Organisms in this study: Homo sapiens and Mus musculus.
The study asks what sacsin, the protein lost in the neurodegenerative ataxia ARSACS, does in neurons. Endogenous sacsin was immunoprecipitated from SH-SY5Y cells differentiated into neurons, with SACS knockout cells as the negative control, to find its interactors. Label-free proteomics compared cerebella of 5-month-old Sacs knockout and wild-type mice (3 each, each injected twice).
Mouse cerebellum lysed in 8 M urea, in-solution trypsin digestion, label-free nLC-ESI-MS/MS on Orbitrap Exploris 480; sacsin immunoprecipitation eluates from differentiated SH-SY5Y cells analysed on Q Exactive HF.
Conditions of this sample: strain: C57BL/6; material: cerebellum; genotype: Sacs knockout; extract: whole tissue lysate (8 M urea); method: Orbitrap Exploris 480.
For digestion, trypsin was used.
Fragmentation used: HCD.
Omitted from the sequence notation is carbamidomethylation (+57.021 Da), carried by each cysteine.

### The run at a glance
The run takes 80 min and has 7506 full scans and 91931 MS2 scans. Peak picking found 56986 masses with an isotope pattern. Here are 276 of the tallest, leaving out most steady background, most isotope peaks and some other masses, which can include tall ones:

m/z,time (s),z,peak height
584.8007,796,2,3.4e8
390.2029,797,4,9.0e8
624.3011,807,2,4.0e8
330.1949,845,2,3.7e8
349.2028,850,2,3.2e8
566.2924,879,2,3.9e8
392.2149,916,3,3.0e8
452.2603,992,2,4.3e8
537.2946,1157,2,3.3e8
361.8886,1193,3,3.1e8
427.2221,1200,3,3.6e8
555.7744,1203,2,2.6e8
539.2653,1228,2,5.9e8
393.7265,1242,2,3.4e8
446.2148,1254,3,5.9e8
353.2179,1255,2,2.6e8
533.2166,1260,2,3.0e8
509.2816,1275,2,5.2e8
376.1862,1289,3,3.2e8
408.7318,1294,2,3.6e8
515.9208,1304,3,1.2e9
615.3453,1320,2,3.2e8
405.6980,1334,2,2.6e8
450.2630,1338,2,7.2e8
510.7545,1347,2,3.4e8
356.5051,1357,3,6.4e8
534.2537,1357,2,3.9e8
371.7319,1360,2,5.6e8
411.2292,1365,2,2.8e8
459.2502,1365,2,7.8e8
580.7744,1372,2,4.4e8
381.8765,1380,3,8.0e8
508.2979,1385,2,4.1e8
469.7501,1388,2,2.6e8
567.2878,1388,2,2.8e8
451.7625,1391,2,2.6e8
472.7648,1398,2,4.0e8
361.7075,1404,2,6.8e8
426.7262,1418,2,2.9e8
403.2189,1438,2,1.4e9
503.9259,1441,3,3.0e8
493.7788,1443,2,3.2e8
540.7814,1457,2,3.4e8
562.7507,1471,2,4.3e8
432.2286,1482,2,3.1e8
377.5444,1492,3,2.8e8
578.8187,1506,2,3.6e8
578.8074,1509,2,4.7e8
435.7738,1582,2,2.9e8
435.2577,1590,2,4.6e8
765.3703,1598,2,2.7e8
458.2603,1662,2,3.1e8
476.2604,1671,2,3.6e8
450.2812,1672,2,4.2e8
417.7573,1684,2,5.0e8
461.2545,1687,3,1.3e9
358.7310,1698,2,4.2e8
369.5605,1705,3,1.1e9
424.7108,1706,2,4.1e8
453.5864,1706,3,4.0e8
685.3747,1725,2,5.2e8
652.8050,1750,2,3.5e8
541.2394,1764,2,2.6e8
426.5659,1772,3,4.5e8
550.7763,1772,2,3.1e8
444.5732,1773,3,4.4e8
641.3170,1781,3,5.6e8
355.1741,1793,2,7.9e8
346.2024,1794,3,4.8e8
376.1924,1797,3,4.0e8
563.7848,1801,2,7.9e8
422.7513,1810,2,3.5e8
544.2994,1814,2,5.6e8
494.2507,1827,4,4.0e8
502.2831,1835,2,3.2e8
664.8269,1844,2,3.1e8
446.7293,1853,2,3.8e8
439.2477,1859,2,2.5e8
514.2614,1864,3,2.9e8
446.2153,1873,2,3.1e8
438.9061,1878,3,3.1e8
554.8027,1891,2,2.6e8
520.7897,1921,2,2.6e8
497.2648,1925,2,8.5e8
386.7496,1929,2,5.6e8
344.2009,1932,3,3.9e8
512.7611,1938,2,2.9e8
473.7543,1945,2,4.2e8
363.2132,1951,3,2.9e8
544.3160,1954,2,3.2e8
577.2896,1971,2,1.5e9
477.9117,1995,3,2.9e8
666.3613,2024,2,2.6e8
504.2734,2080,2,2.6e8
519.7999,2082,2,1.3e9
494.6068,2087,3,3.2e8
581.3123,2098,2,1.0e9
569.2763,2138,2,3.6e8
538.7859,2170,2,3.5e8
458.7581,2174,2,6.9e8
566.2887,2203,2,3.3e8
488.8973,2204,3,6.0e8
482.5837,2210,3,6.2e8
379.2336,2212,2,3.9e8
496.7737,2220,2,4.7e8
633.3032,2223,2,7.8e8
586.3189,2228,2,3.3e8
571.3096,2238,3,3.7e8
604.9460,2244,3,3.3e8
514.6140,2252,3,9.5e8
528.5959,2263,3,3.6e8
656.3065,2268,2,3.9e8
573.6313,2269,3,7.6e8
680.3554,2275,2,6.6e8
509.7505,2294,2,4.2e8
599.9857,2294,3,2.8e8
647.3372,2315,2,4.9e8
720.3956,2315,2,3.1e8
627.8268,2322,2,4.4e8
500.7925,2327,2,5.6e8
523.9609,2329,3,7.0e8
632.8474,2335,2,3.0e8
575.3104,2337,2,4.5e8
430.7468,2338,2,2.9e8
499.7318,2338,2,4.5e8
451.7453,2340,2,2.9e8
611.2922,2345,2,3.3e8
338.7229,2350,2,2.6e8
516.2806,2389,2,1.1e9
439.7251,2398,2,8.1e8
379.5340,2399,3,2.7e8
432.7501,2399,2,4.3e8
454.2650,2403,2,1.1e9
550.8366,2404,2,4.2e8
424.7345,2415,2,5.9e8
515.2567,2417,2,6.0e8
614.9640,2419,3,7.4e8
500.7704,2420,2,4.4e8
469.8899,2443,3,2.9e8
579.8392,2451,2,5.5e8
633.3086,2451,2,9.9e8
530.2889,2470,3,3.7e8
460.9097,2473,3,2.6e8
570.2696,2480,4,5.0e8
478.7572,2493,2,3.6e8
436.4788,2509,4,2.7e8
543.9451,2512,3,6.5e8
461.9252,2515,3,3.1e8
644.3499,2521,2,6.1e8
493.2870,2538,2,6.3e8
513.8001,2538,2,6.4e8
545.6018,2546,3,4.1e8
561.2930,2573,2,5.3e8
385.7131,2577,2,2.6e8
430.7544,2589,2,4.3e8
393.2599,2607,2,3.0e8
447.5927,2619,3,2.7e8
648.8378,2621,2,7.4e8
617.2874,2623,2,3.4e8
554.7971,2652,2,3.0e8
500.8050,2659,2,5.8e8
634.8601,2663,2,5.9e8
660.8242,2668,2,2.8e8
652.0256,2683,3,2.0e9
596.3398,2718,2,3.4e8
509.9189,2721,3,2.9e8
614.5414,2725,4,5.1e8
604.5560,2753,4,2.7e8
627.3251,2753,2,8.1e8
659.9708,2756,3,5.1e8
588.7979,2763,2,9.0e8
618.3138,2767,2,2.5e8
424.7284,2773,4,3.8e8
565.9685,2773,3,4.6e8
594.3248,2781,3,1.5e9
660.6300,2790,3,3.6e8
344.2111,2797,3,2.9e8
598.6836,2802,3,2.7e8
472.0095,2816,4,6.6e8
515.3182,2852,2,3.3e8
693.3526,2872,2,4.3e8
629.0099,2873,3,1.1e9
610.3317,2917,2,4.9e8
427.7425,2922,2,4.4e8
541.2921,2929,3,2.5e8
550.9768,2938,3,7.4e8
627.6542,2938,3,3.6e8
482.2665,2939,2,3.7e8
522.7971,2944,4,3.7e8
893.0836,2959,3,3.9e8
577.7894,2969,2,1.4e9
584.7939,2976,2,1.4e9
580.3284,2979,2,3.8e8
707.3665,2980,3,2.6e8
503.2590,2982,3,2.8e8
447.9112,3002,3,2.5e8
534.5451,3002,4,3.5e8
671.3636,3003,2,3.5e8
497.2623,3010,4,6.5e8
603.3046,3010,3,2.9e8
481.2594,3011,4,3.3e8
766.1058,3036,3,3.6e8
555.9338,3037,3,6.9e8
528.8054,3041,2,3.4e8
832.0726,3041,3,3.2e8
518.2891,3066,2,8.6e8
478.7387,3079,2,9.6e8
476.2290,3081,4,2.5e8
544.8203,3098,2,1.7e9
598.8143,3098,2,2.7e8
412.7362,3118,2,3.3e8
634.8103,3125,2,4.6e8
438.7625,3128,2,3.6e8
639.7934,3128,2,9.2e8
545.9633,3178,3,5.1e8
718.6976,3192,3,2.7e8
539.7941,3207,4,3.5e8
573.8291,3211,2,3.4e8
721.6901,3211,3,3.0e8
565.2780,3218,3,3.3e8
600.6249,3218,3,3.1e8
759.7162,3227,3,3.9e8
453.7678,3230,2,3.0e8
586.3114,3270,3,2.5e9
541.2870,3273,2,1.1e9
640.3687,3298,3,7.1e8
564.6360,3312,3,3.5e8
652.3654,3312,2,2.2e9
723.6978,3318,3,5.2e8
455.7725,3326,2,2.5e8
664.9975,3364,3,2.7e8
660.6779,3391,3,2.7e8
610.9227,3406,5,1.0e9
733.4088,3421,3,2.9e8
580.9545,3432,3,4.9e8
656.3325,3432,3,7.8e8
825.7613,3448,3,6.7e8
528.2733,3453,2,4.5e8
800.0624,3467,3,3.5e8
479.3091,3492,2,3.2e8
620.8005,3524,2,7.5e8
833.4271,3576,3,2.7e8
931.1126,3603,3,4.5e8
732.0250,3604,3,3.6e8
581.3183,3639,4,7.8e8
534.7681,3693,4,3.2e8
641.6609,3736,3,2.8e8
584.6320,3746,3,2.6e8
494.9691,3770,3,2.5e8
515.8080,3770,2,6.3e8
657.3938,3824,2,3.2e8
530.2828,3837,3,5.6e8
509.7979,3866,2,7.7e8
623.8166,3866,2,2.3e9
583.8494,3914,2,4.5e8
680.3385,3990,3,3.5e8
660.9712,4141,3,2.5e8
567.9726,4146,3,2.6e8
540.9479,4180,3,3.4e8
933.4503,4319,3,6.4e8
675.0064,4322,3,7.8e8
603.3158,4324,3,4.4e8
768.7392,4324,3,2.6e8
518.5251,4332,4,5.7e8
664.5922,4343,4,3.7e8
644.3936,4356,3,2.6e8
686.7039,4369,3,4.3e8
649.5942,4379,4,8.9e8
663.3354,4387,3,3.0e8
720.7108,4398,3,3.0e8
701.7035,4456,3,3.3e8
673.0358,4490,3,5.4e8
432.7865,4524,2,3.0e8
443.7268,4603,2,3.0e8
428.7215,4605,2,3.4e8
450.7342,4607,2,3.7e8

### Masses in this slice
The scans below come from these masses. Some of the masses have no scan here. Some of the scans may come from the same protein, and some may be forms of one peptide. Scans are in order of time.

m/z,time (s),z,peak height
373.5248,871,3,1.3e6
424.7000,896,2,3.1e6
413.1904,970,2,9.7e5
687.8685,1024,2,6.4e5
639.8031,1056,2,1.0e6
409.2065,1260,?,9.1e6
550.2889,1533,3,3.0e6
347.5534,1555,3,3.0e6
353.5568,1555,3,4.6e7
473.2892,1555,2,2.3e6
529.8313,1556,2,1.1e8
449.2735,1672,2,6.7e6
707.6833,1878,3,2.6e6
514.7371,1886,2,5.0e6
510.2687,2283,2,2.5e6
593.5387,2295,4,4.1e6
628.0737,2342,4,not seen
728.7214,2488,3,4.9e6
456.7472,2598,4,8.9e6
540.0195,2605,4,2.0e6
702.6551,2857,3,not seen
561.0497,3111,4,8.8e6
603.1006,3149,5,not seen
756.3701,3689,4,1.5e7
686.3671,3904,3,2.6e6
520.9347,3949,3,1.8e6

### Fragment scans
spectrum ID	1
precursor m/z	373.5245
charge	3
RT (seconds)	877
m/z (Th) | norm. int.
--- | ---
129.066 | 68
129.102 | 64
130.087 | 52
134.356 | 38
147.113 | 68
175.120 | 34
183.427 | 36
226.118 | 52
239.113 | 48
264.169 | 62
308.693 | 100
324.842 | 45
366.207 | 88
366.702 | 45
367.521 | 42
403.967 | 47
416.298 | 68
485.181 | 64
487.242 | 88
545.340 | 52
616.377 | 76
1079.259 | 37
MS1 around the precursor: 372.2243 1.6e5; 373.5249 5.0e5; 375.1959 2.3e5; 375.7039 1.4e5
Best match: QQMDAELRK, very high
Source protein: Voltage-dependent P/Q-type calcium channel subunit alpha-1A (Cacna1a, P97445)
Peaks accounted for:
mz,ion
147.113,y1 +K
416.298,y3 +LR
545.340,y4 +E
616.377,y5 +A
308.693,y5++
366.207,y6++ +D
129.102,y1-H2O
130.087,y1-NH3
264.169,y4-H2O++
487.242,y8-NH3++
239.113,b2-H2O
485.181,b4-H2O
367.521,p-H2O+++

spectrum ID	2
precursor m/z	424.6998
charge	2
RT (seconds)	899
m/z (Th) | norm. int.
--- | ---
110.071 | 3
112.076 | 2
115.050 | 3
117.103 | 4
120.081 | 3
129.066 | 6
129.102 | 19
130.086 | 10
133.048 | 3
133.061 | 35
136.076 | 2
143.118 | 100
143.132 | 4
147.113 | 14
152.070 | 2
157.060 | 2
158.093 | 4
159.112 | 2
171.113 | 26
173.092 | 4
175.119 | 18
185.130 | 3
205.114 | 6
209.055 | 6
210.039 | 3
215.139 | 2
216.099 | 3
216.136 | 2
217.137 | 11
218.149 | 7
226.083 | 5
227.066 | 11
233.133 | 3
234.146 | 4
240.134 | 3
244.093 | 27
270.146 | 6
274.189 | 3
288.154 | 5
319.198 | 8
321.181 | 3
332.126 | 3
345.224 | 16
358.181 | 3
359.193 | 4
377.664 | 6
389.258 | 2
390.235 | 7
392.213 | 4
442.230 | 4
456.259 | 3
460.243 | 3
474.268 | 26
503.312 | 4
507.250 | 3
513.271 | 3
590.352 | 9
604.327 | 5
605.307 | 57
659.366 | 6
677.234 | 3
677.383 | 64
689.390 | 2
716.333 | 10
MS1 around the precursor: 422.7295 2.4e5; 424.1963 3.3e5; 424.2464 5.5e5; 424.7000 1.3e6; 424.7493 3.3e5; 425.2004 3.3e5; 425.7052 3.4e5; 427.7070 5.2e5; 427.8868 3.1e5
Best match: DQMEAVR, very high
Source protein: A-type potassium channel modulatory protein DPP6 (Dpp6, Q9Z218)
Peaks accounted for:
mz,ion
175.119,y1 +R
274.189,y2 +V
345.224,y3 +A
474.268,y4 +E
605.307,y5 +M
244.093,b2 +DQ
158.093,y1-NH3
456.259,y4-H2O
716.333,y6-NH3
358.181,y6-H2O++
226.083,b2-H2O
227.066,b2-NH3
216.099,a2
332.126,internal MEA
Likely co-fragmented peptide: AVSSLATAK, 2+, precursor 424.25. Ions: y1 147.113, b2 171.113, y2 218.149, y3 319.198, y4 390.235, y6 590.352, y7 677.383

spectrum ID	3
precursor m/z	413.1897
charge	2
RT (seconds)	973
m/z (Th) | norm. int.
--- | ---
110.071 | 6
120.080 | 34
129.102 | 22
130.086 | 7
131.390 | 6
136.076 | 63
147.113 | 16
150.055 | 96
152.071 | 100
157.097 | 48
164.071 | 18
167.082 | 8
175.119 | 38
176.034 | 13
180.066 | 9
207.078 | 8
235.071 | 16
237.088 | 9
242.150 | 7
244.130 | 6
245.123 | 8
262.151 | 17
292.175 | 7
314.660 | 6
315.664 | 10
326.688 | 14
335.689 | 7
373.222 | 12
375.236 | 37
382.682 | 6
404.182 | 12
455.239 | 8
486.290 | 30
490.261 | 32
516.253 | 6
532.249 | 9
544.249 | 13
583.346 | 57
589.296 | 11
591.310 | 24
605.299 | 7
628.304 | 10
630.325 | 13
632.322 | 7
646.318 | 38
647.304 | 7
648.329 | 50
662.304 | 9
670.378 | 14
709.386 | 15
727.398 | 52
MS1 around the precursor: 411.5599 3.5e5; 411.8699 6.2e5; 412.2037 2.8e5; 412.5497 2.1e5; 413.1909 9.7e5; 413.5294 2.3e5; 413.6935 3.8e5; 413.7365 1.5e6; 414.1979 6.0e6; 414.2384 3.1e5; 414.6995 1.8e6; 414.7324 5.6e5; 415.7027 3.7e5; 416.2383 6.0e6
Best match: YGDLDSR, high
Source protein: Phosphatidate cytidylyltransferase 1 (CDS1, Q92903, Homo sapiens)
Peaks accounted for:
mz,ion
175.119,y1 +R
262.151,y2 +S
490.261,y4 +LD
605.299,y5 +D
662.304,y6 +G
245.123,y2-NH3
404.182,p-H2O++
136.076,immonium Y
Likely co-fragmented peptide: VGSPPLEK, 2+, precursor 413.74. Ions: y1 147.113, b2 157.097, b3 244.130, y4 486.290, y5 583.346, y6 670.378, y7 727.398

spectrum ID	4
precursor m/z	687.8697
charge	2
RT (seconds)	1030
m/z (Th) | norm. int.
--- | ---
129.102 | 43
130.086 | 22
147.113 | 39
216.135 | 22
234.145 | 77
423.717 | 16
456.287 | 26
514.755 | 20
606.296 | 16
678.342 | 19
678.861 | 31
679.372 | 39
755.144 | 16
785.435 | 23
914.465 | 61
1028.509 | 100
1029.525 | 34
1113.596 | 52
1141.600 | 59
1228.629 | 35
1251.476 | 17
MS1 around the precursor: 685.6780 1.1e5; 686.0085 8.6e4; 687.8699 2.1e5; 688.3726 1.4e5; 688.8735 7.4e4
Best match: SRLVNTNENLSK, very high
Source protein: Vesicle transport through interaction with t-SNAREs homolog 1B (Vti1b, O88384)
Peaks accounted for:
mz,ion
147.113,y1 +K
234.145,y2 +S
456.287,b4
785.435,b7 +NTN
914.465,b8 +E
1028.509,b9 +N
514.755,b9++
1141.600,b10 +L
1228.629,b11 +S
129.102,y1-H2O
130.086,y1-NH3
216.135,y2-H2O
1113.596,y10-H2O
606.296,b11-NH3++
678.861,p-H2O++

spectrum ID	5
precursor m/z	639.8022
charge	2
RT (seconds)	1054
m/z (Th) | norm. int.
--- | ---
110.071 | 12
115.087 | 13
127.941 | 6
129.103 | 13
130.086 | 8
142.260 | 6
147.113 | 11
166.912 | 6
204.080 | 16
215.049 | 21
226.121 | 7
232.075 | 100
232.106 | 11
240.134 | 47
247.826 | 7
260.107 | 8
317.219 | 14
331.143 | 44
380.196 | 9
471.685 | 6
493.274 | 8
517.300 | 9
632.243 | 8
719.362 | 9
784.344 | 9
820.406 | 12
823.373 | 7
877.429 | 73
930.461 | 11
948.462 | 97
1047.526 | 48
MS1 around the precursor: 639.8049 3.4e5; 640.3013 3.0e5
Best match: ACVAGTSDAEAVK, very high
Source protein: Kinectin (Ktn1, Q61595)
Peaks accounted for:
mz,ion
147.113,y1 +K
317.219,y3 +AV
517.300,y5 +AE
719.362,y7 +SD
820.406,y8 +T
877.429,y9 +G
948.462,y10 +A
1047.526,y11 +V
232.075,b2 +AC
331.143,b3 +V
129.103,y1-H2O
130.086,y1-NH3
930.461,y10-H2O
204.080,a2
260.107,internal CV

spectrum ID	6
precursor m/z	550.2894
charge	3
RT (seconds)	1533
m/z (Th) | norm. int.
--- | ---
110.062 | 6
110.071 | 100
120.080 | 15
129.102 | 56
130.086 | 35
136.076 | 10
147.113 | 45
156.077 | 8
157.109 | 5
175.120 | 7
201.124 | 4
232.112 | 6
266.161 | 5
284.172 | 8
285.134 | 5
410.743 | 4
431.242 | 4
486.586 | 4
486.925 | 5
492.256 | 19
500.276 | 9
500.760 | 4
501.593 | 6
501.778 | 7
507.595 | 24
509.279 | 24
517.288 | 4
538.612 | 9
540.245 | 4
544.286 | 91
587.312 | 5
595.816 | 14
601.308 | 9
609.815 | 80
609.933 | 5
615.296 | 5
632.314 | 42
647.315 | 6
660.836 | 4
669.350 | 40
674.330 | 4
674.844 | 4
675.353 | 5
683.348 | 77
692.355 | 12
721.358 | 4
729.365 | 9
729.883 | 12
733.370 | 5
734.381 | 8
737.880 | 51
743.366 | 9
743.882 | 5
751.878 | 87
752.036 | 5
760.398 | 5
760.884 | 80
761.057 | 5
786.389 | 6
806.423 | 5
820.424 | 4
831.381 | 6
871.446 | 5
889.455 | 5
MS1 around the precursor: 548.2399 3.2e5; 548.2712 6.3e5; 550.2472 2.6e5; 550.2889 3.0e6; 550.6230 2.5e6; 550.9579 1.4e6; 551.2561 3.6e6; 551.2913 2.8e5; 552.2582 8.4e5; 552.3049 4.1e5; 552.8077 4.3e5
Best match: RFVNDTLRSEFHK, very high
Source protein: Spliceosome-associated protein CWC15 homolog (Cwc15, Q9JHS9)
Peaks accounted for:
mz,ion
147.113,y1 +K
284.172,y2 +H
431.242,y3 +F
647.315,y5 +SE
509.279,y8++ +TLR
517.288,b4
632.314,b5 +D
733.370,b6 +T
501.778,b8++ +LR
609.815,b10++ +SE
683.348,b11++ +F
751.878,b12++ +H
129.102,y1-H2O
130.086,y1-NH3
266.161,y2-H2O
786.389,y6-NH3
500.276,y8-H2O++
500.760,y8-NH3++
737.880,y12-H2O++
601.308,b10-NH3++
743.366,b12-NH3++
544.286,p-H2O+++
285.134,internal FH
110.071,immonium H
120.080,immonium F

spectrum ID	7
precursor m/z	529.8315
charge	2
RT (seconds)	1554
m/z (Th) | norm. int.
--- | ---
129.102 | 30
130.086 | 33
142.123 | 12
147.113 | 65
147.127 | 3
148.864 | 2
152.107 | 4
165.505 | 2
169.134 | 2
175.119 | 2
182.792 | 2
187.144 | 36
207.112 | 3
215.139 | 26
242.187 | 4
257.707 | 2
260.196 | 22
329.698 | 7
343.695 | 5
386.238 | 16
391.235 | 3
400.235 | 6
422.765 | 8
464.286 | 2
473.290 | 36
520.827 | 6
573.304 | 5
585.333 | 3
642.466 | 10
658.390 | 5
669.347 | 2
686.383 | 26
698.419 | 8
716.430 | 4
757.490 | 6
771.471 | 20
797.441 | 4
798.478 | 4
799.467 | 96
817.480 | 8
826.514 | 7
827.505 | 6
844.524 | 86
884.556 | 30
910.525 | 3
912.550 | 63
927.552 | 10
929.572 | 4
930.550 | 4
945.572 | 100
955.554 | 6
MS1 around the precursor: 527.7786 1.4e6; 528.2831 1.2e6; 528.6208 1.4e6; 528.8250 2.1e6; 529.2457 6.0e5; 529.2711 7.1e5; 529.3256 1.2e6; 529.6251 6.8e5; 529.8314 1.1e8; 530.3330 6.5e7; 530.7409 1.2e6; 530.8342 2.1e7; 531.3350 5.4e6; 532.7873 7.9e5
Best match: ITSDRLLIK, very high
Source protein: Dihydropyrimidinase-related protein 2 (Dpysl2, O08553) (or a close relative)
Peaks accounted for:
mz,ion
147.113,y1 +K
260.196,y2 +I
642.466,y5 +RLL
757.490,y6 +D
844.524,y7 +S
422.765,y7++
945.572,y8 +T
473.290,y8++
215.139,b2 +IT
573.304,b5 +SDR
686.383,b6 +L
343.695,b6++
799.467,b7 +L
400.235,b7++
912.550,b8 +I
129.102,y1-H2O
130.086,y1-NH3
242.187,y2-H2O
826.514,y7-H2O
827.505,y7-NH3
927.552,y8-H2O
464.286,y8-H2O++
391.235,b7-H2O++
187.144,a2
658.390,a6
771.471,a7
884.556,a8
520.827,p-H2O++

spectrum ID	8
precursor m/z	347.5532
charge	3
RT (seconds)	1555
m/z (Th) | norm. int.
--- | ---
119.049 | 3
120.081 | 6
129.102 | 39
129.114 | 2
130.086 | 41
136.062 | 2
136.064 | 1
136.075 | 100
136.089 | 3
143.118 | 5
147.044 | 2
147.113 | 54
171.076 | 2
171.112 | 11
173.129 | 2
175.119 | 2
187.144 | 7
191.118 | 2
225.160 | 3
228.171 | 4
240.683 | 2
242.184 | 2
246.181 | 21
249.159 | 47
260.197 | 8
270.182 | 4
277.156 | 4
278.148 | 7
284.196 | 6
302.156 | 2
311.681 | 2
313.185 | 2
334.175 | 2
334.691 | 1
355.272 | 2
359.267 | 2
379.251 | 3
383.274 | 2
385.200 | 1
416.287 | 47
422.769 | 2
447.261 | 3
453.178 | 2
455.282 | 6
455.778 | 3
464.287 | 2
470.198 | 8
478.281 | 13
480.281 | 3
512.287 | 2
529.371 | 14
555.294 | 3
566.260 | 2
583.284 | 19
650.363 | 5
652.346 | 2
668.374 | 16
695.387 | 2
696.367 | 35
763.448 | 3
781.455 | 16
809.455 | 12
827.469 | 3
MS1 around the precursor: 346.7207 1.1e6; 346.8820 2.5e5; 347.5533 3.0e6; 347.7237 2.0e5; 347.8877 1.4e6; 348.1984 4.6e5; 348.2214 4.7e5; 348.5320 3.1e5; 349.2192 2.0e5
Against scan 7, this peptide measures about 18.01 Da lighter. Recurring here: scan 7's y1, y2 and y7++. Shifted by that mass, divided by the ion's charge: that scan's b5 to 555.294, b6 to 668.374, b6++ to 334.691, b7 to 781.455, y8++ to 464.287.
Best match: IT(-18.01)SDRLLIK, high
Source protein: Dihydropyrimidinase-related protein 2 (Dpysl2, O08553) (or a close relative)
Peaks accounted for:
mz,ion
147.113,y1 +K
260.197,y2 +I
187.144,y3++ +L
379.251,y6++ +DRL
422.769,y7++ +S
464.287,y8++ +T(-18.01)
555.294,b5
278.148,b5++
668.374,b6 +L
334.691,b6++
781.455,b7 +L
129.102,y1-H2O
130.086,y1-NH3
242.184,y2-H2O
355.272,y3-H2O
455.282,y8-H2O++
455.778,y8-NH3++
650.363,b6-H2O
763.448,b7-H2O
129.114,immonium R

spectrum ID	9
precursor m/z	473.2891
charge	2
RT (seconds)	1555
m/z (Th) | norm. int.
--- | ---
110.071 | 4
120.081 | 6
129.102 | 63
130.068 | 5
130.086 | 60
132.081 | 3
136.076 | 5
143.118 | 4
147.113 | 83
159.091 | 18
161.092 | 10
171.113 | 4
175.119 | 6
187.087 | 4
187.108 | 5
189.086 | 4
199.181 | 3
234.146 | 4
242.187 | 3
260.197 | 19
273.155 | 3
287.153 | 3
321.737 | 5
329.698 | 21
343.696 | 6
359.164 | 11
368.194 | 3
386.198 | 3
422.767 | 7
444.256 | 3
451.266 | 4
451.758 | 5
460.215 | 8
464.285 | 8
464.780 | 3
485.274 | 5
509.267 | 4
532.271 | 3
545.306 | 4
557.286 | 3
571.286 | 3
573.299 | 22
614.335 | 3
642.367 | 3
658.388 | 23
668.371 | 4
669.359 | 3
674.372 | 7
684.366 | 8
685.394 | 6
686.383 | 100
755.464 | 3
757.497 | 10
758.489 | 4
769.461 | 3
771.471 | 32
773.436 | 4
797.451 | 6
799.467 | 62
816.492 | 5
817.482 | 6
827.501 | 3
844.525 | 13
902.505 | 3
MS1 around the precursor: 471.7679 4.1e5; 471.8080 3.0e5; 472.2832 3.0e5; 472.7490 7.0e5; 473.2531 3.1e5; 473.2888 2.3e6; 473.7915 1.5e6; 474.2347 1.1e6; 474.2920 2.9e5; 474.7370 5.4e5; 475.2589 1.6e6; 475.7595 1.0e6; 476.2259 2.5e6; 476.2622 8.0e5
Compared with scan 7, this peptide measures about 113.08 Da lighter. The two peak together, so the shorter may have broken off the longer in the ion source. Recurring here: scan 7's y1, y2, y6, y7 and y7++. Moved by the same mass, divided by the ion's charge: scan 7's b5 to 460.215 (b4 here), b6 to 573.299 (b5 here), b6++ to 287.153 (b5++ here), b7 to 686.383 (b6 here), b7++ to 343.696 (b6++ here).
Best match: TSDRLLIK, very high
Source protein: Dihydropyrimidinase-related protein 2 (Dpysl2, O08553) (or a close relative)
Peaks accounted for:
mz,ion
147.113,y1 +K
260.197,y2 +I
321.737,y5++ +RLL
757.497,y6 +D
844.525,y7 +S
422.767,y7++
189.086,b2 +TS
460.215,b4 +DR
573.299,b5 +L
287.153,b5++
686.383,b6 +L
343.696,b6++
799.467,b7 +I
129.102,y1-H2O
130.086,y1-NH3
242.187,y2-H2O
827.501,y7-NH3
668.371,b6-H2O
669.359,b6-NH3
161.092,a2
545.306,a5
658.388,a6
771.471,a7
464.285,p-H2O++
464.780,p-NH3++
359.164,internal SDR

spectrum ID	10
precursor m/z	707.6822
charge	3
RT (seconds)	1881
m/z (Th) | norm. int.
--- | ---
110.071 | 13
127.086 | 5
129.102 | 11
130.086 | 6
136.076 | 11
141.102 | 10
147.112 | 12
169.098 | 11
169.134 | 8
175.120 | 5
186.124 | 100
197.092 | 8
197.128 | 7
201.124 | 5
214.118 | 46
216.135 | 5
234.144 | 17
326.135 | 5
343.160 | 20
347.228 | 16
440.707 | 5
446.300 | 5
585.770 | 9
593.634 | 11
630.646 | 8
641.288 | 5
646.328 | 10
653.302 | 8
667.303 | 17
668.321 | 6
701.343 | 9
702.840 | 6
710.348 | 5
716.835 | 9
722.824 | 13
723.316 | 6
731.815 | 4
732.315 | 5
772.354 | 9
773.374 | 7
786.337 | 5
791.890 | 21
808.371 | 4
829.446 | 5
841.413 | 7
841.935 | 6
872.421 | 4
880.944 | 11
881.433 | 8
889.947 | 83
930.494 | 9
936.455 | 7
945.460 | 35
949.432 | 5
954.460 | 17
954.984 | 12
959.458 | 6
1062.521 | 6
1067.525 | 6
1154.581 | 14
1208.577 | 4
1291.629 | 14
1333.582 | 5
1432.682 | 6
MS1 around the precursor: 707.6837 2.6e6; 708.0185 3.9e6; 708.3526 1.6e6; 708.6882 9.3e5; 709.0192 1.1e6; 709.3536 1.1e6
Best match: NVEPVYQHSHTGYYVLSK, very high
Source protein: A-type potassium channel modulatory protein DPP6 (Dpp6, Q9Z218)
Peaks accounted for:
mz,ion
147.112,y1 +K
234.144,y2 +S
347.228,y3 +L
446.300,y4 +V
829.446,y7 +GYY
930.494,y8 +T
1154.581,y10 +SH
1291.629,y11 +H
646.328,y11++
710.348,y12++ +Q
791.890,y13++ +Y
841.413,y14++ +V
889.947,y15++ +P
593.634,y15+++
954.460,y16++ +E
214.118,b2 +NV
343.160,b3 +E
129.102,y1-H2O
130.086,y1-NH3
216.135,y2-H2O
701.343,y12-H2O++
880.944,y15-H2O++
881.433,y15-NH3++
945.460,y16-H2O++
197.092,b2-NH3
326.135,b3-NH3
186.124,a2
169.134,internal PV-CO
197.128,internal PV
201.124,internal LS
110.071,immonium H
136.076,immonium Y

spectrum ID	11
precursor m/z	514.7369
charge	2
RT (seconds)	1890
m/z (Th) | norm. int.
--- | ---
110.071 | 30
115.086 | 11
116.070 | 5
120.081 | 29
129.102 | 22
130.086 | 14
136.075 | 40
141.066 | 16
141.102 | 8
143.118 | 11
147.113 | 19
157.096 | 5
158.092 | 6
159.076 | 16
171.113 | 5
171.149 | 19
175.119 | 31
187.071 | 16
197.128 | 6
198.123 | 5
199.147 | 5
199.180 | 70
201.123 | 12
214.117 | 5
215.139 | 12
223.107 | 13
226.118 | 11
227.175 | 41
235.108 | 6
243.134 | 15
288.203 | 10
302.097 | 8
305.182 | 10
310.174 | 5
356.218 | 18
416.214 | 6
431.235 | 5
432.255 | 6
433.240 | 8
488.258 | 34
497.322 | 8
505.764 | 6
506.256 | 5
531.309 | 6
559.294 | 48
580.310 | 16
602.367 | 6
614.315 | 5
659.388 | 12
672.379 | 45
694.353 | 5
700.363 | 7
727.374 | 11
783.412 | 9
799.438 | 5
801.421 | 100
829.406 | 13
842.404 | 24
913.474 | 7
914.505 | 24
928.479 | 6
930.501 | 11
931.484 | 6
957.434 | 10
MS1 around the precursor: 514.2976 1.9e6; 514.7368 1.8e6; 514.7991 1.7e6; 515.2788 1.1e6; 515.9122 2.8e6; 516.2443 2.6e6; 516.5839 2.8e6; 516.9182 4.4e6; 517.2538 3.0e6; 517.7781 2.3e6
Best match: ADDFFQGTK, very high
Source protein: Dihydropyrimidinase-related protein 2 (Dpysl2, O08553) (or a close relative)
Peaks accounted for:
mz,ion
147.113,y1 +K
305.182,y3 +GT
433.240,y4 +Q
580.310,y5 +F
727.374,y6 +F
842.404,y7 +D
957.434,y8 +D
187.071,b2 +AD
302.097,b3 +D
129.102,y1-H2O
130.086,y1-NH3
416.214,y4-NH3
159.076,a2
120.081,immonium F

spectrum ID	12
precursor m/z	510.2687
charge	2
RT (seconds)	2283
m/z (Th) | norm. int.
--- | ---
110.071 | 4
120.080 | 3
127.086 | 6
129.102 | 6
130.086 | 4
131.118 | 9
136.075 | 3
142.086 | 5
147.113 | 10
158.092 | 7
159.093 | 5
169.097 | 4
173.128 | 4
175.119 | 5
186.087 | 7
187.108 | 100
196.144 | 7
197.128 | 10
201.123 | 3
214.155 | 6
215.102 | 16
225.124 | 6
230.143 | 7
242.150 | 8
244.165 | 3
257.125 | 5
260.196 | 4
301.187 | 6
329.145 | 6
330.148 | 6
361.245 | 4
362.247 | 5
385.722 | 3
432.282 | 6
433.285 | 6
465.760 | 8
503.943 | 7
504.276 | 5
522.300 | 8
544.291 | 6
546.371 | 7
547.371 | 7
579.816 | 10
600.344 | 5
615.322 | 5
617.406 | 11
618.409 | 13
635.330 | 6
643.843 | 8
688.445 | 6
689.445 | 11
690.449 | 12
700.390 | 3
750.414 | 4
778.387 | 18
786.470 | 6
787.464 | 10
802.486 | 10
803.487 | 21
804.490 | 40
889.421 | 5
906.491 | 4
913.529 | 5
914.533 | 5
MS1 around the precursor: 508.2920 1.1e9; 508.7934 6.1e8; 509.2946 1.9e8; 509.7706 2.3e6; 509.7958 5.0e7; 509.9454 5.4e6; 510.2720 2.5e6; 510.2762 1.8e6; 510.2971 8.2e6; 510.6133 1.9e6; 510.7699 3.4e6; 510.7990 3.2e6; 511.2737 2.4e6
Best match: LQYAGWGPK, high
Source protein: A-type potassium channel modulatory protein DPP6 (Dpp6, Q9Z218)
Peaks accounted for:
mz,ion
147.113,y1 +K
244.165,y2 +P
301.187,y3 +G
544.291,y5 +GW
615.322,y6 +A
778.387,y7 +Y
242.150,b2 +LQ
129.102,y1-H2O
130.086,y1-NH3
889.421,y8-NH3
225.124,b2-NH3
214.155,a2
136.075,immonium Y
159.093,immonium W

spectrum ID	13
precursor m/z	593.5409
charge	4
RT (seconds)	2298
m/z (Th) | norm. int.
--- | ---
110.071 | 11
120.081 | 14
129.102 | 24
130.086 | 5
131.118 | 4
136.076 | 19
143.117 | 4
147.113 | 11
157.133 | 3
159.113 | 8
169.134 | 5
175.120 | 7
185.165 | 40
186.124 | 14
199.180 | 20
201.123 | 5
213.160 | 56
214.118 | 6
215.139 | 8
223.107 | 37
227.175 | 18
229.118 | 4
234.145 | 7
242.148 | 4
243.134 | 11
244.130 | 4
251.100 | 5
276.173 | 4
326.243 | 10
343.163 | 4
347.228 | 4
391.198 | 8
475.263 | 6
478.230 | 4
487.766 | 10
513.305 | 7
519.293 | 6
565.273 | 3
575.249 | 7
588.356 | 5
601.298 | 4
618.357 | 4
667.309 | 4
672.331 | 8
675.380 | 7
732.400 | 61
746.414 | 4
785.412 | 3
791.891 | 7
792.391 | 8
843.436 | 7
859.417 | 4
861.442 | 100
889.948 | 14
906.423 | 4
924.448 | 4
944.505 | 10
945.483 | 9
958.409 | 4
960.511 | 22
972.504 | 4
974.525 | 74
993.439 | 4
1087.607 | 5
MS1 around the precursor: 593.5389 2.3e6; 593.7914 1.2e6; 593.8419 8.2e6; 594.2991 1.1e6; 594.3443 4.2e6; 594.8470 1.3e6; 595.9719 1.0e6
Relative to scan 10, the neutral mass is about 250.11 Da heavier. Shared peaks include scan 10's y1, y2, y3, y13++ and y15++.
Best match: SYNVEPVYQHSHTGYYVLSK, high
Source protein: A-type potassium channel modulatory protein DPP6 (Dpp6, Q9Z218)
Peaks accounted for:
mz,ion
147.113,y1 +K
234.145,y2 +S
347.228,y3 +L
791.891,y13++
889.948,y15++ +PV
251.100,b2 +SY
129.102,y1-H2O
130.086,y1-NH3
215.139,y4-NH3++
575.249,b5-H2O
223.107,a2
110.071,immonium H
136.076,immonium Y
792.391,y13++ isotope

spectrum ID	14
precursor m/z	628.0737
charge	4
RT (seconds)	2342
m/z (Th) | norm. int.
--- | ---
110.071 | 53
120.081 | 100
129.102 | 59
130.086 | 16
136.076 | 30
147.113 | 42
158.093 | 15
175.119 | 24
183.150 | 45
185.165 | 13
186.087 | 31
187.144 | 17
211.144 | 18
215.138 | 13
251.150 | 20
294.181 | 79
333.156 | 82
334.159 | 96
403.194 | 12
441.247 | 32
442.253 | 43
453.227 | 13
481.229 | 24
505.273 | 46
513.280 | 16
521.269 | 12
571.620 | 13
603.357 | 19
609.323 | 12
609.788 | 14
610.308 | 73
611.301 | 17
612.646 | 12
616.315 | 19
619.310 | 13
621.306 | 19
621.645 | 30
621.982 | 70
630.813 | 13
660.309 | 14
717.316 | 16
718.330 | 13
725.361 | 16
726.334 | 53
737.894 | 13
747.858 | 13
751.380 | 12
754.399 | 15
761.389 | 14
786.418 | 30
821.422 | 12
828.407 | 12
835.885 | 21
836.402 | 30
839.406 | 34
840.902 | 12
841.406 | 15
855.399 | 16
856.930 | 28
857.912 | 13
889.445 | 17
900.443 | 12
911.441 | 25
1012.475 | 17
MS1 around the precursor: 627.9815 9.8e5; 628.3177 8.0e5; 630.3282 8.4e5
Best match: LTPIPSTSPNLQAYHQGNTQVSR, high
Source protein: Exopolyphosphatase PRUNE1 (Prune1, Q8BIW1)
Peaks accounted for:
mz,ion
175.119,y1 +R
761.389,y7
889.445,y8 +Q
630.813,y11++ +AYH
751.380,y13++ +LQ
856.930,y15++ +PN
571.620,y15+++
900.443,y16++ +S
215.138,b2 +LT
158.093,y1-NH3
294.181,b3-H2O
187.144,a2
110.071,immonium H
136.076,immonium Y

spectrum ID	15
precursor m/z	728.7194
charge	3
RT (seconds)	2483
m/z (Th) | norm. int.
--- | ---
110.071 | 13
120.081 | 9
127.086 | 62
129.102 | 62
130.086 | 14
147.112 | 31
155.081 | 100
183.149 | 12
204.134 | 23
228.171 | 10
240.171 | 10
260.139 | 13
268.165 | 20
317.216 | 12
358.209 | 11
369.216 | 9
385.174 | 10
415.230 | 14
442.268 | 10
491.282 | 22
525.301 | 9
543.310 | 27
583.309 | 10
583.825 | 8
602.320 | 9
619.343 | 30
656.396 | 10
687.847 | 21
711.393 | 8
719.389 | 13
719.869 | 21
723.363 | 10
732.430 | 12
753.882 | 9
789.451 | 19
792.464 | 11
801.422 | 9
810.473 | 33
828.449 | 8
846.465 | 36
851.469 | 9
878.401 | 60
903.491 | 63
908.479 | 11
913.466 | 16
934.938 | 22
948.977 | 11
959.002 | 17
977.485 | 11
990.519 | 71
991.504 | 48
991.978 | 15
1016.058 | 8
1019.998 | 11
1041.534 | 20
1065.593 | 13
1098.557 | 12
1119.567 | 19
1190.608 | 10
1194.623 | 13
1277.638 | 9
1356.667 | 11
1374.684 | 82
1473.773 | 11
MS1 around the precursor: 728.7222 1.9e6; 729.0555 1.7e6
Best match: GPLTDVKVPSAESGGGLQSSAVK, very high
Source protein: MICOS complex subunit Mic25 (Chchd6, Q91VN4)
Peaks accounted for:
mz,ion
147.112,y1 +K
317.216,y3 +AV
491.282,y5 +SS
619.343,y6 +Q
732.430,y7 +L
789.451,y8 +G
846.465,y9 +G
903.491,y10 +G
990.519,y11 +S
1119.567,y12 +E
1190.608,y13 +A
1277.638,y14 +S
1374.684,y15 +P
687.847,y15++
1473.773,y16 +V
801.422,y17++ +K
908.479,y19++ +DV
959.002,y20++ +T
155.081,b2 +GP
268.165,b3 +L
369.216,b4 +T
583.309,b6 +DV
711.393,b7 +K
810.473,b8 +V
1065.593,b11 +PSA
1194.623,b12 +E
129.102,y1-H2O
130.086,y1-NH3
228.171,y2-H2O
602.320,y6-NH3
358.209,y7-NH3++
828.449,y9-H2O
415.230,y9-NH3++
1356.667,y15-H2O
792.464,b8-H2O
127.086,a2
240.171,a3
385.174,internal PSAE
442.268,internal DVKV

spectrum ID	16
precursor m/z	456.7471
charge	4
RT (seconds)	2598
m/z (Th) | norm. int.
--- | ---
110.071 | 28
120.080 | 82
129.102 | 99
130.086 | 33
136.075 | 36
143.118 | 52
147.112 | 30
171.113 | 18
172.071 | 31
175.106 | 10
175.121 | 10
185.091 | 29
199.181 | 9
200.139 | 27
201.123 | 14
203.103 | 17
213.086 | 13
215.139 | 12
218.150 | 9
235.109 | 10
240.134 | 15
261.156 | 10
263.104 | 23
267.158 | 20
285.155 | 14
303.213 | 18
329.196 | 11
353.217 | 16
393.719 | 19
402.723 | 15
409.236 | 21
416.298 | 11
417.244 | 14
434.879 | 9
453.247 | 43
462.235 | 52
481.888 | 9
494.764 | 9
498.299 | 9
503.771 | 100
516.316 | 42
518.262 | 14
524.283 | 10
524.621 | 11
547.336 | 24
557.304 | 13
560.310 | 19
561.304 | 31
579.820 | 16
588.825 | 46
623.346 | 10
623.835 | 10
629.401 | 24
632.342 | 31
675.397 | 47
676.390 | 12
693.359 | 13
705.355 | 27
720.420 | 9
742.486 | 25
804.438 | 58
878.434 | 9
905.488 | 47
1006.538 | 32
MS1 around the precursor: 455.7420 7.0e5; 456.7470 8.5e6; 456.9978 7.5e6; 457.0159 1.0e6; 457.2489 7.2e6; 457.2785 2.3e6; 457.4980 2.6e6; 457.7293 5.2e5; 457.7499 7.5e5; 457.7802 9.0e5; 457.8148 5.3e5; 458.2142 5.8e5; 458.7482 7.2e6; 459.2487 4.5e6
Best match: AKFDVSGLTTEQMLRK, very high
Source protein: Exopolyphosphatase PRUNE1 (Prune1, Q8BIW1)
Peaks accounted for:
mz,ion
147.112,y1 +K
303.213,y2 +R
416.298,y3 +L
547.336,y4 +M
675.397,y5 +Q
804.438,y6 +E
402.723,y6++
905.488,y7 +T
453.247,y7++
1006.538,y8 +T
503.771,y8++
560.310,y9++ +L
588.825,y10++ +G
632.342,y11++ +S
200.139,b2 +AK
462.235,b4 +FD
561.304,b5 +V
705.355,b7 +SG
129.102,y1-H2O
130.086,y1-NH3
393.719,y6-H2O++
494.764,y8-H2O++
579.820,y10-H2O++
329.196,b3-H2O
143.118,internal GL-CO
171.113,internal GL
175.106,internal TT-CO
185.091,internal TT-H2O
203.103,internal TT
215.139,internal LT
235.109,internal FD-CO
263.104,internal FD
120.080,immonium F

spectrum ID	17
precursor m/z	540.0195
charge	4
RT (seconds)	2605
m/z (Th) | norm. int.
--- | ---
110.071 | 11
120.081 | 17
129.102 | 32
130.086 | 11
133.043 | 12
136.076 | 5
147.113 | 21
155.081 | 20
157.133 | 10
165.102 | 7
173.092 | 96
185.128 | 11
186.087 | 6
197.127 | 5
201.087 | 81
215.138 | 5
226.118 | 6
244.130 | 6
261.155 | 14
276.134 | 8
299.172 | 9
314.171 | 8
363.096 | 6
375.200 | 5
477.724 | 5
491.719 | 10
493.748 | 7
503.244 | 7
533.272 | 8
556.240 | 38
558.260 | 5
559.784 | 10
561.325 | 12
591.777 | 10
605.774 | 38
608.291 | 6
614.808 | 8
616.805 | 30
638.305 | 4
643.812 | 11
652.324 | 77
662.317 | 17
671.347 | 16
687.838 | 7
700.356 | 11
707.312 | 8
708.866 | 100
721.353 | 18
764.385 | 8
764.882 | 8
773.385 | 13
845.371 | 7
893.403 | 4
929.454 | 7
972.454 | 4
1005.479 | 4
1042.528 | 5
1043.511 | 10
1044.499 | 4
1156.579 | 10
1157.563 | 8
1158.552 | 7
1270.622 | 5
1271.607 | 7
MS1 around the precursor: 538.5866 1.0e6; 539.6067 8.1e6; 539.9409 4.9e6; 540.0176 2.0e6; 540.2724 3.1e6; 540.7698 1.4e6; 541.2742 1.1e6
Best match: CYRDHLHEVLLCSDLVK, very high
Source protein: MICOS complex subunit Mic25 (Chchd6, Q91VN4)
Peaks accounted for:
mz,ion
147.113,y1 +K
561.325,y5
721.353,y6 +C
845.371,b6
491.719,b7++ +H
556.240,b8++ +E
605.774,b9++ +V
662.317,b10++ +L
129.102,y1-H2O
130.086,y1-NH3
133.043,a1
363.096,internal CSD
110.071,immonium H
136.076,immonium Y

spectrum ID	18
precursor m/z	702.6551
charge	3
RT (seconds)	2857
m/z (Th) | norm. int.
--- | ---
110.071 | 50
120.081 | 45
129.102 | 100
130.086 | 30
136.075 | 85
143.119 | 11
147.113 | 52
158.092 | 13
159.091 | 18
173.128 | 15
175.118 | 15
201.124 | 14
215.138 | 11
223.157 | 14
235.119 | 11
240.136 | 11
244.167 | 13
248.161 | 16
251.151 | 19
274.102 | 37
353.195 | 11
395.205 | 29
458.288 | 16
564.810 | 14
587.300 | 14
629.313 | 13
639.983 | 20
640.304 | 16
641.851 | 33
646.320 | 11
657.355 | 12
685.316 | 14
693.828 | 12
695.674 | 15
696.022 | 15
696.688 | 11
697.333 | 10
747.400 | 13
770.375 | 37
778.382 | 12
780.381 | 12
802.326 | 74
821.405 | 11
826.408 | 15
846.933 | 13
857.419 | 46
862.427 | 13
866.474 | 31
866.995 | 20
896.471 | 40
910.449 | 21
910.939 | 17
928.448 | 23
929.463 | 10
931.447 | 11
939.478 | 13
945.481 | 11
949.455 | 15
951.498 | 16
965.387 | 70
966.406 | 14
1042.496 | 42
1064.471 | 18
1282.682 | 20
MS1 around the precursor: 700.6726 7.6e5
Best match: RGEENTDYVNASFIDGYR, high
Source protein: Receptor-type tyrosine-protein phosphatase alpha (Ptpra, P18052)
Peaks accounted for:
mz,ion
175.118,y1 +R
395.205,y3 +GY
770.375,y6 +FID
857.419,y7 +S
928.448,y8 +A
1042.496,y9 +N
802.326,b7
965.387,b8 +Y
1064.471,b9 +V
966.406,b17++
158.092,y1-NH3
910.449,y8-H2O
120.081,immonium F
136.075,immonium Y

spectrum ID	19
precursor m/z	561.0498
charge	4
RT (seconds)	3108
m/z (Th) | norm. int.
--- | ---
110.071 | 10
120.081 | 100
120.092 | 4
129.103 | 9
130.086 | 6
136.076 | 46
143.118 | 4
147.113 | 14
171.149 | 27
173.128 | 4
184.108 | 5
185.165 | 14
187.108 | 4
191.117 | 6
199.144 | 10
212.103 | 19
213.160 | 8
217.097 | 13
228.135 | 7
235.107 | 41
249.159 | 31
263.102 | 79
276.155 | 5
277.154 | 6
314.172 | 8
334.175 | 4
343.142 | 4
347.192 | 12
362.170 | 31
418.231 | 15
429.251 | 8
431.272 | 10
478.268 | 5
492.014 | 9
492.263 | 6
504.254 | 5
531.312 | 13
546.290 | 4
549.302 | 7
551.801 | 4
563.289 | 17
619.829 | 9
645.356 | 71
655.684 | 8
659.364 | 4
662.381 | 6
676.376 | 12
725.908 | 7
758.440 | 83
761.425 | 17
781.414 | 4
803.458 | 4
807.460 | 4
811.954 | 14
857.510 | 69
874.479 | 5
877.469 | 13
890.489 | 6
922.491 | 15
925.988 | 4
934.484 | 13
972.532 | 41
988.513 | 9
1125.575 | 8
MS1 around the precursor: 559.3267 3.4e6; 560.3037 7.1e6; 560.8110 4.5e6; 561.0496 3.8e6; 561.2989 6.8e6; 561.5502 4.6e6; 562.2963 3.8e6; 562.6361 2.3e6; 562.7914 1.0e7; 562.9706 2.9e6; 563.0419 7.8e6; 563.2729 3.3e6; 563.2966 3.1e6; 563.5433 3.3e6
Best match: LYPNMTAVLLHNSQLDQRK, very high
Source protein: Polyribonucleotide nucleotidyltransferase 1, mitochondrial (Pnpt1, Q8K1R3)
Peaks accounted for:
mz,ion
147.113,y1 +K
431.272,y3 +QR
546.290,y4 +D
874.479,y7 +SQL
988.513,y8 +N
1125.575,y9 +H
563.289,y9++
619.829,y10++ +L
676.376,y11++ +L
725.908,y12++ +V
761.425,y13++ +A
811.954,y14++ +T
877.469,y15++ +M
934.484,y16++ +N
655.684,y17+++ +P
492.014,y17++++
277.154,b2 +LY
129.103,y1-H2O
130.086,y1-NH3
925.988,y16-NH3++
249.159,a2
343.142,internal PNM
110.071,immonium H
136.076,immonium Y
492.263,y17++++ isotope

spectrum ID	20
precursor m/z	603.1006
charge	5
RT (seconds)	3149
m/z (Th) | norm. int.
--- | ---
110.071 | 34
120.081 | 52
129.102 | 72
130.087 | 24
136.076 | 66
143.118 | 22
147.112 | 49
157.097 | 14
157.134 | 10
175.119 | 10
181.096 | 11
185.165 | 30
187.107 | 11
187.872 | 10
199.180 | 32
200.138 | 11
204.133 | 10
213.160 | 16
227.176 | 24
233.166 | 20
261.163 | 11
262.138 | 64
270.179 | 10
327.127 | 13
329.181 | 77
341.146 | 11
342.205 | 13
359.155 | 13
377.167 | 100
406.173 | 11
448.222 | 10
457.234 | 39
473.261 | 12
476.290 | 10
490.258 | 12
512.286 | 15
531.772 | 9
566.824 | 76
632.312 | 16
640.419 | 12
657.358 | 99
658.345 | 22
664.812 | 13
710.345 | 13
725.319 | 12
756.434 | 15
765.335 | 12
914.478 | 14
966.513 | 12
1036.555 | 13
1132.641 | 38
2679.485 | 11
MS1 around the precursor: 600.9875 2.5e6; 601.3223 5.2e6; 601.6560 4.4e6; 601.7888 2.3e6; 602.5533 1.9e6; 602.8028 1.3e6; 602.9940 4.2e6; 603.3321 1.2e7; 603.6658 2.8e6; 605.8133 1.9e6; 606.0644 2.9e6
Best match: unidentified

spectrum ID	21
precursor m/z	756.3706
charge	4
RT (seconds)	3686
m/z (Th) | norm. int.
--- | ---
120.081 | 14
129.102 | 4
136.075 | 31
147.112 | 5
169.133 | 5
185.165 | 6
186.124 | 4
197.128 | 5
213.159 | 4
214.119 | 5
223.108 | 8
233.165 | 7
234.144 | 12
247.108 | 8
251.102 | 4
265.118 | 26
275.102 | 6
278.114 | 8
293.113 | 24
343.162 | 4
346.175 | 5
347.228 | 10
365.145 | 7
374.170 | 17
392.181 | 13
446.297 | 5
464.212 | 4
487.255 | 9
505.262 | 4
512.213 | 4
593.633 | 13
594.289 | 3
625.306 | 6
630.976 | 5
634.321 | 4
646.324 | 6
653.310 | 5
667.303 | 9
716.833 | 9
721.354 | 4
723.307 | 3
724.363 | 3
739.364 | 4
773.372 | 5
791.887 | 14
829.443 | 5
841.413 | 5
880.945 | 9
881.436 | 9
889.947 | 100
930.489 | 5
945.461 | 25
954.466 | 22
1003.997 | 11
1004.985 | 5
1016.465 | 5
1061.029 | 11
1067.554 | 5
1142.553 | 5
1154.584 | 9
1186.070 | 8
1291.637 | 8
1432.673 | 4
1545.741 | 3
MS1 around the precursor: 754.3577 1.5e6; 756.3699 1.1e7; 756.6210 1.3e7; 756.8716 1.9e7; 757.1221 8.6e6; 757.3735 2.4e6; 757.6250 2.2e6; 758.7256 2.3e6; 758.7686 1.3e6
Relative to scan 13, the neutral mass is about 651.32 Da heavier. The peaks in common include that scan's y1, y2, y3, y13++ and y15++.
Best match: EYVLFSYNVEPVYQHSHTGYYVLSK, very high
Source protein: A-type potassium channel modulatory protein DPP6 (Dpp6, Q9Z218)
Peaks accounted for:
mz,ion
147.112,y1 +K
234.144,y2 +S
347.228,y3 +L
446.297,y4 +V
829.443,y7 +GYY
930.489,y8 +T
1067.554,y9 +H
1154.584,y10 +S
1291.637,y11 +H
646.324,y11++
791.887,y13++ +YQ
841.413,y14++ +V
889.947,y15++ +P
593.633,y15+++
954.466,y16++ +E
1003.997,y17++ +V
1061.029,y18++ +N
1142.553,y19++ +Y
1186.070,y20++ +S
293.113,b2 +EY
392.181,b3 +V
505.262,b4 +L
739.364,b6 +FS
1016.465,b8 +YN
129.102,y1-H2O
880.945,y15-H2O++
881.436,y15-NH3++
945.461,y16-H2O++
275.102,b2-H2O
374.170,b3-H2O
487.255,b4-H2O
634.321,b5-H2O
721.354,b6-H2O
265.118,a2
169.133,internal PV-CO
185.165,internal VL-CO
186.124,internal NV-CO
197.128,internal PV
213.159,internal VL
214.119,internal NV
223.108,internal SY-CO
251.102,internal SY
278.114,internal YN
343.162,internal NVE
365.145,internal SYN
464.212,internal SYNV
512.213,internal FSYN
625.306,internal PVYQH
120.081,immonium F
136.075,immonium Y

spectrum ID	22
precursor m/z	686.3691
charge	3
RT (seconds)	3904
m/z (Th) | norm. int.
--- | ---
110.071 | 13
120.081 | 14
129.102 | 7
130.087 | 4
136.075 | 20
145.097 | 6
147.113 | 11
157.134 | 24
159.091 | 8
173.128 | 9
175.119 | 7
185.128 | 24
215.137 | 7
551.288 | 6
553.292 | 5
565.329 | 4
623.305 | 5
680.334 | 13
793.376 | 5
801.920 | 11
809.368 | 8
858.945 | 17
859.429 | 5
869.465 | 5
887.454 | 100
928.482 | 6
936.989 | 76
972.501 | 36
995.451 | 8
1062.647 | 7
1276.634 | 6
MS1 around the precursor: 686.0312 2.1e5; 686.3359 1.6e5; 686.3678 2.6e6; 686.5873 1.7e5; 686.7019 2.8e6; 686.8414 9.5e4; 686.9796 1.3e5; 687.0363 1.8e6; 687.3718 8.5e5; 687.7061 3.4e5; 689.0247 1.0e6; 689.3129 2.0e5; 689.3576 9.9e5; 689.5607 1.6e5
Best match: LAVGNGLRPAIWEEFTQR, very high
Source protein: Long-chain fatty acid transport protein 1 (Slc27a1, Q60714)
Peaks accounted for:
mz,ion
175.119,y1 +R
551.288,y4 +FTQ
680.334,y5 +E
809.368,y6 +E
995.451,y7 +W
1276.634,y10 +PAI
801.920,y13++ +GLR
858.945,y14++ +N
887.454,y15++ +G
936.989,y16++ +V
972.501,y17++ +A
185.128,b2 +LA
1062.647,b11
928.482,y16-NH3++
869.465,b16-NH3++
157.134,a2
120.081,immonium F
159.091,immonium W

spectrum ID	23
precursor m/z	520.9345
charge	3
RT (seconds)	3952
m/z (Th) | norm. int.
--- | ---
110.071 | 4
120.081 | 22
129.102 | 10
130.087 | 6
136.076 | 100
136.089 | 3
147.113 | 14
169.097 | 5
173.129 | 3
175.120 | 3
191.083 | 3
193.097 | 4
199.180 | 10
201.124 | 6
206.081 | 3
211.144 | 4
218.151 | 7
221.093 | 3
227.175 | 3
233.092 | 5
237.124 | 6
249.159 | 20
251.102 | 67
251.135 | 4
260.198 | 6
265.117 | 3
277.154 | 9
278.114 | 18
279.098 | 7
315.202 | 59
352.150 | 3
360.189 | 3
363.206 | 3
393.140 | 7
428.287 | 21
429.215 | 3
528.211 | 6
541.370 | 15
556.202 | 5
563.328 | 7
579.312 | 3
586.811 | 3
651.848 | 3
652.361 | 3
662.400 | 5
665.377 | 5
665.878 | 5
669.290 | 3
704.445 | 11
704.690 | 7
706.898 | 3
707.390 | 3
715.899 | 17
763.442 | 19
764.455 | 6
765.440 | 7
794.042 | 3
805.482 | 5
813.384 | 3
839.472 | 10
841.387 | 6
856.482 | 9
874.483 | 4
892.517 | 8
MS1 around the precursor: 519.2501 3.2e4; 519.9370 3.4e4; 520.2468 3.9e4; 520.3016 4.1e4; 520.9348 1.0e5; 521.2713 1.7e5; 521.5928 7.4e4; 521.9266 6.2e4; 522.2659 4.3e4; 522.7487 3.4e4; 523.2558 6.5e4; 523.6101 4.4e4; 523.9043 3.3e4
Best match: DYGGYLSTYILPAK, very high
Source protein: A-type potassium channel modulatory protein DPP6 (Dpp6, Q9Z218)
Peaks accounted for:
mz,ion
147.113,y1 +K
218.151,y2 +A
315.202,y3 +P
428.287,y4 +L
541.370,y5 +I
805.482,y7 +TY
892.517,y8 +S
279.098,b2 +DY
393.140,b4 +GG
556.202,b5 +Y
669.290,b6 +L
129.102,y1-H2O
130.087,y1-NH3
201.124,y2-NH3
251.102,a2
528.211,a5
169.097,internal PA
193.097,internal YG-CO
199.180,internal IL-CO
211.144,internal LP
221.093,internal YG
227.175,internal IL
237.124,internal TY-CO
249.159,internal YL-CO
265.117,internal TY
277.154,internal YL
278.114,internal YGG
352.150,internal STY
136.076,immonium Y

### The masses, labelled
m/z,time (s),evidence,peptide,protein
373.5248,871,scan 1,QQMDAELRK,Cacna1a
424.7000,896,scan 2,DQMEAVR,Dpp6
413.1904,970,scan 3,YGDLDSR,CDS1
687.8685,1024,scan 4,SRLVNTNENLSK,Vti1b
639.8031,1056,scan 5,ACVAGTSDAEAVK,Ktn1
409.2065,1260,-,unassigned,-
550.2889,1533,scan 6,RFVNDTLRSEFHK,Cwc15
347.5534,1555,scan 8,IT(-18.01)SDRLLIK,Dpysl2 (or a close relative)
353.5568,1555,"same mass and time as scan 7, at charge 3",ITSDRLLIK,Dpysl2 (or a close relative)
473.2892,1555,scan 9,TSDRLLIK,Dpysl2 (or a close relative)
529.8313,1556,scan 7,ITSDRLLIK,Dpysl2 (or a close relative)
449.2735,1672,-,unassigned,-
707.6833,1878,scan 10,NVEPVYQHSHTGYYVLSK,Dpp6
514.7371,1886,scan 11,ADDFFQGTK,Dpysl2 (or a close relative)
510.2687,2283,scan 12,LQYAGWGPK,Dpp6
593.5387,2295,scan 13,SYNVEPVYQHSHTGYYVLSK,Dpp6
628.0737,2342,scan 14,LTPIPSTSPNLQAYHQGNTQVSR,Prune1
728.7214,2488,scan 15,GPLTDVKVPSAESGGGLQSSAVK,Chchd6
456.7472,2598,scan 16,AKFDVSGLTTEQMLRK,Prune1
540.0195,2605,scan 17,CYRDHLHEVLLCSDLVK,Chchd6
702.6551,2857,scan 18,RGEENTDYVNASFIDGYR,Ptpra
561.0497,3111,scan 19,LYPNMTAVLLHNSQLDQRK,Pnpt1
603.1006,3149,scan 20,unassigned,-
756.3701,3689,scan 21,EYVLFSYNVEPVYQHSHTGYYVLSK,Dpp6
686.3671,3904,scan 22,LAVGNGLRPAIWEEFTQR,Slc27a1
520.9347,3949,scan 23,DYGGYLSTYILPAK,Dpp6

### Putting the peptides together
- Scans 2, 10, 12, 13, 21 and 23: 6 peptides of A-type potassium channel modulatory protein DPP6 (Dpp6, Q9Z218). These scans cover residues 138-162, 181-189, 626-632 and 651-664 of its 804 residues.
- Scans 7, 8, 9 and 11: 3 peptides of Dihydropyrimidinase-related protein 2 (Dpysl2, O08553). These scans cover residues 12-20 and 86-94 of its 572 residues. Each could also come from a close relative.
- Scans 14 and 16: 2 peptides of Exopolyphosphatase PRUNE1 (Prune1, Q8BIW1). These scans cover residues 221-236 and 326-348 of its 454 residues.
- Scans 15 and 17: 2 peptides of MICOS complex subunit Mic25 (Chchd6, Q91VN4). These scans cover residues 100-122 and 245-261 of its 273 residues.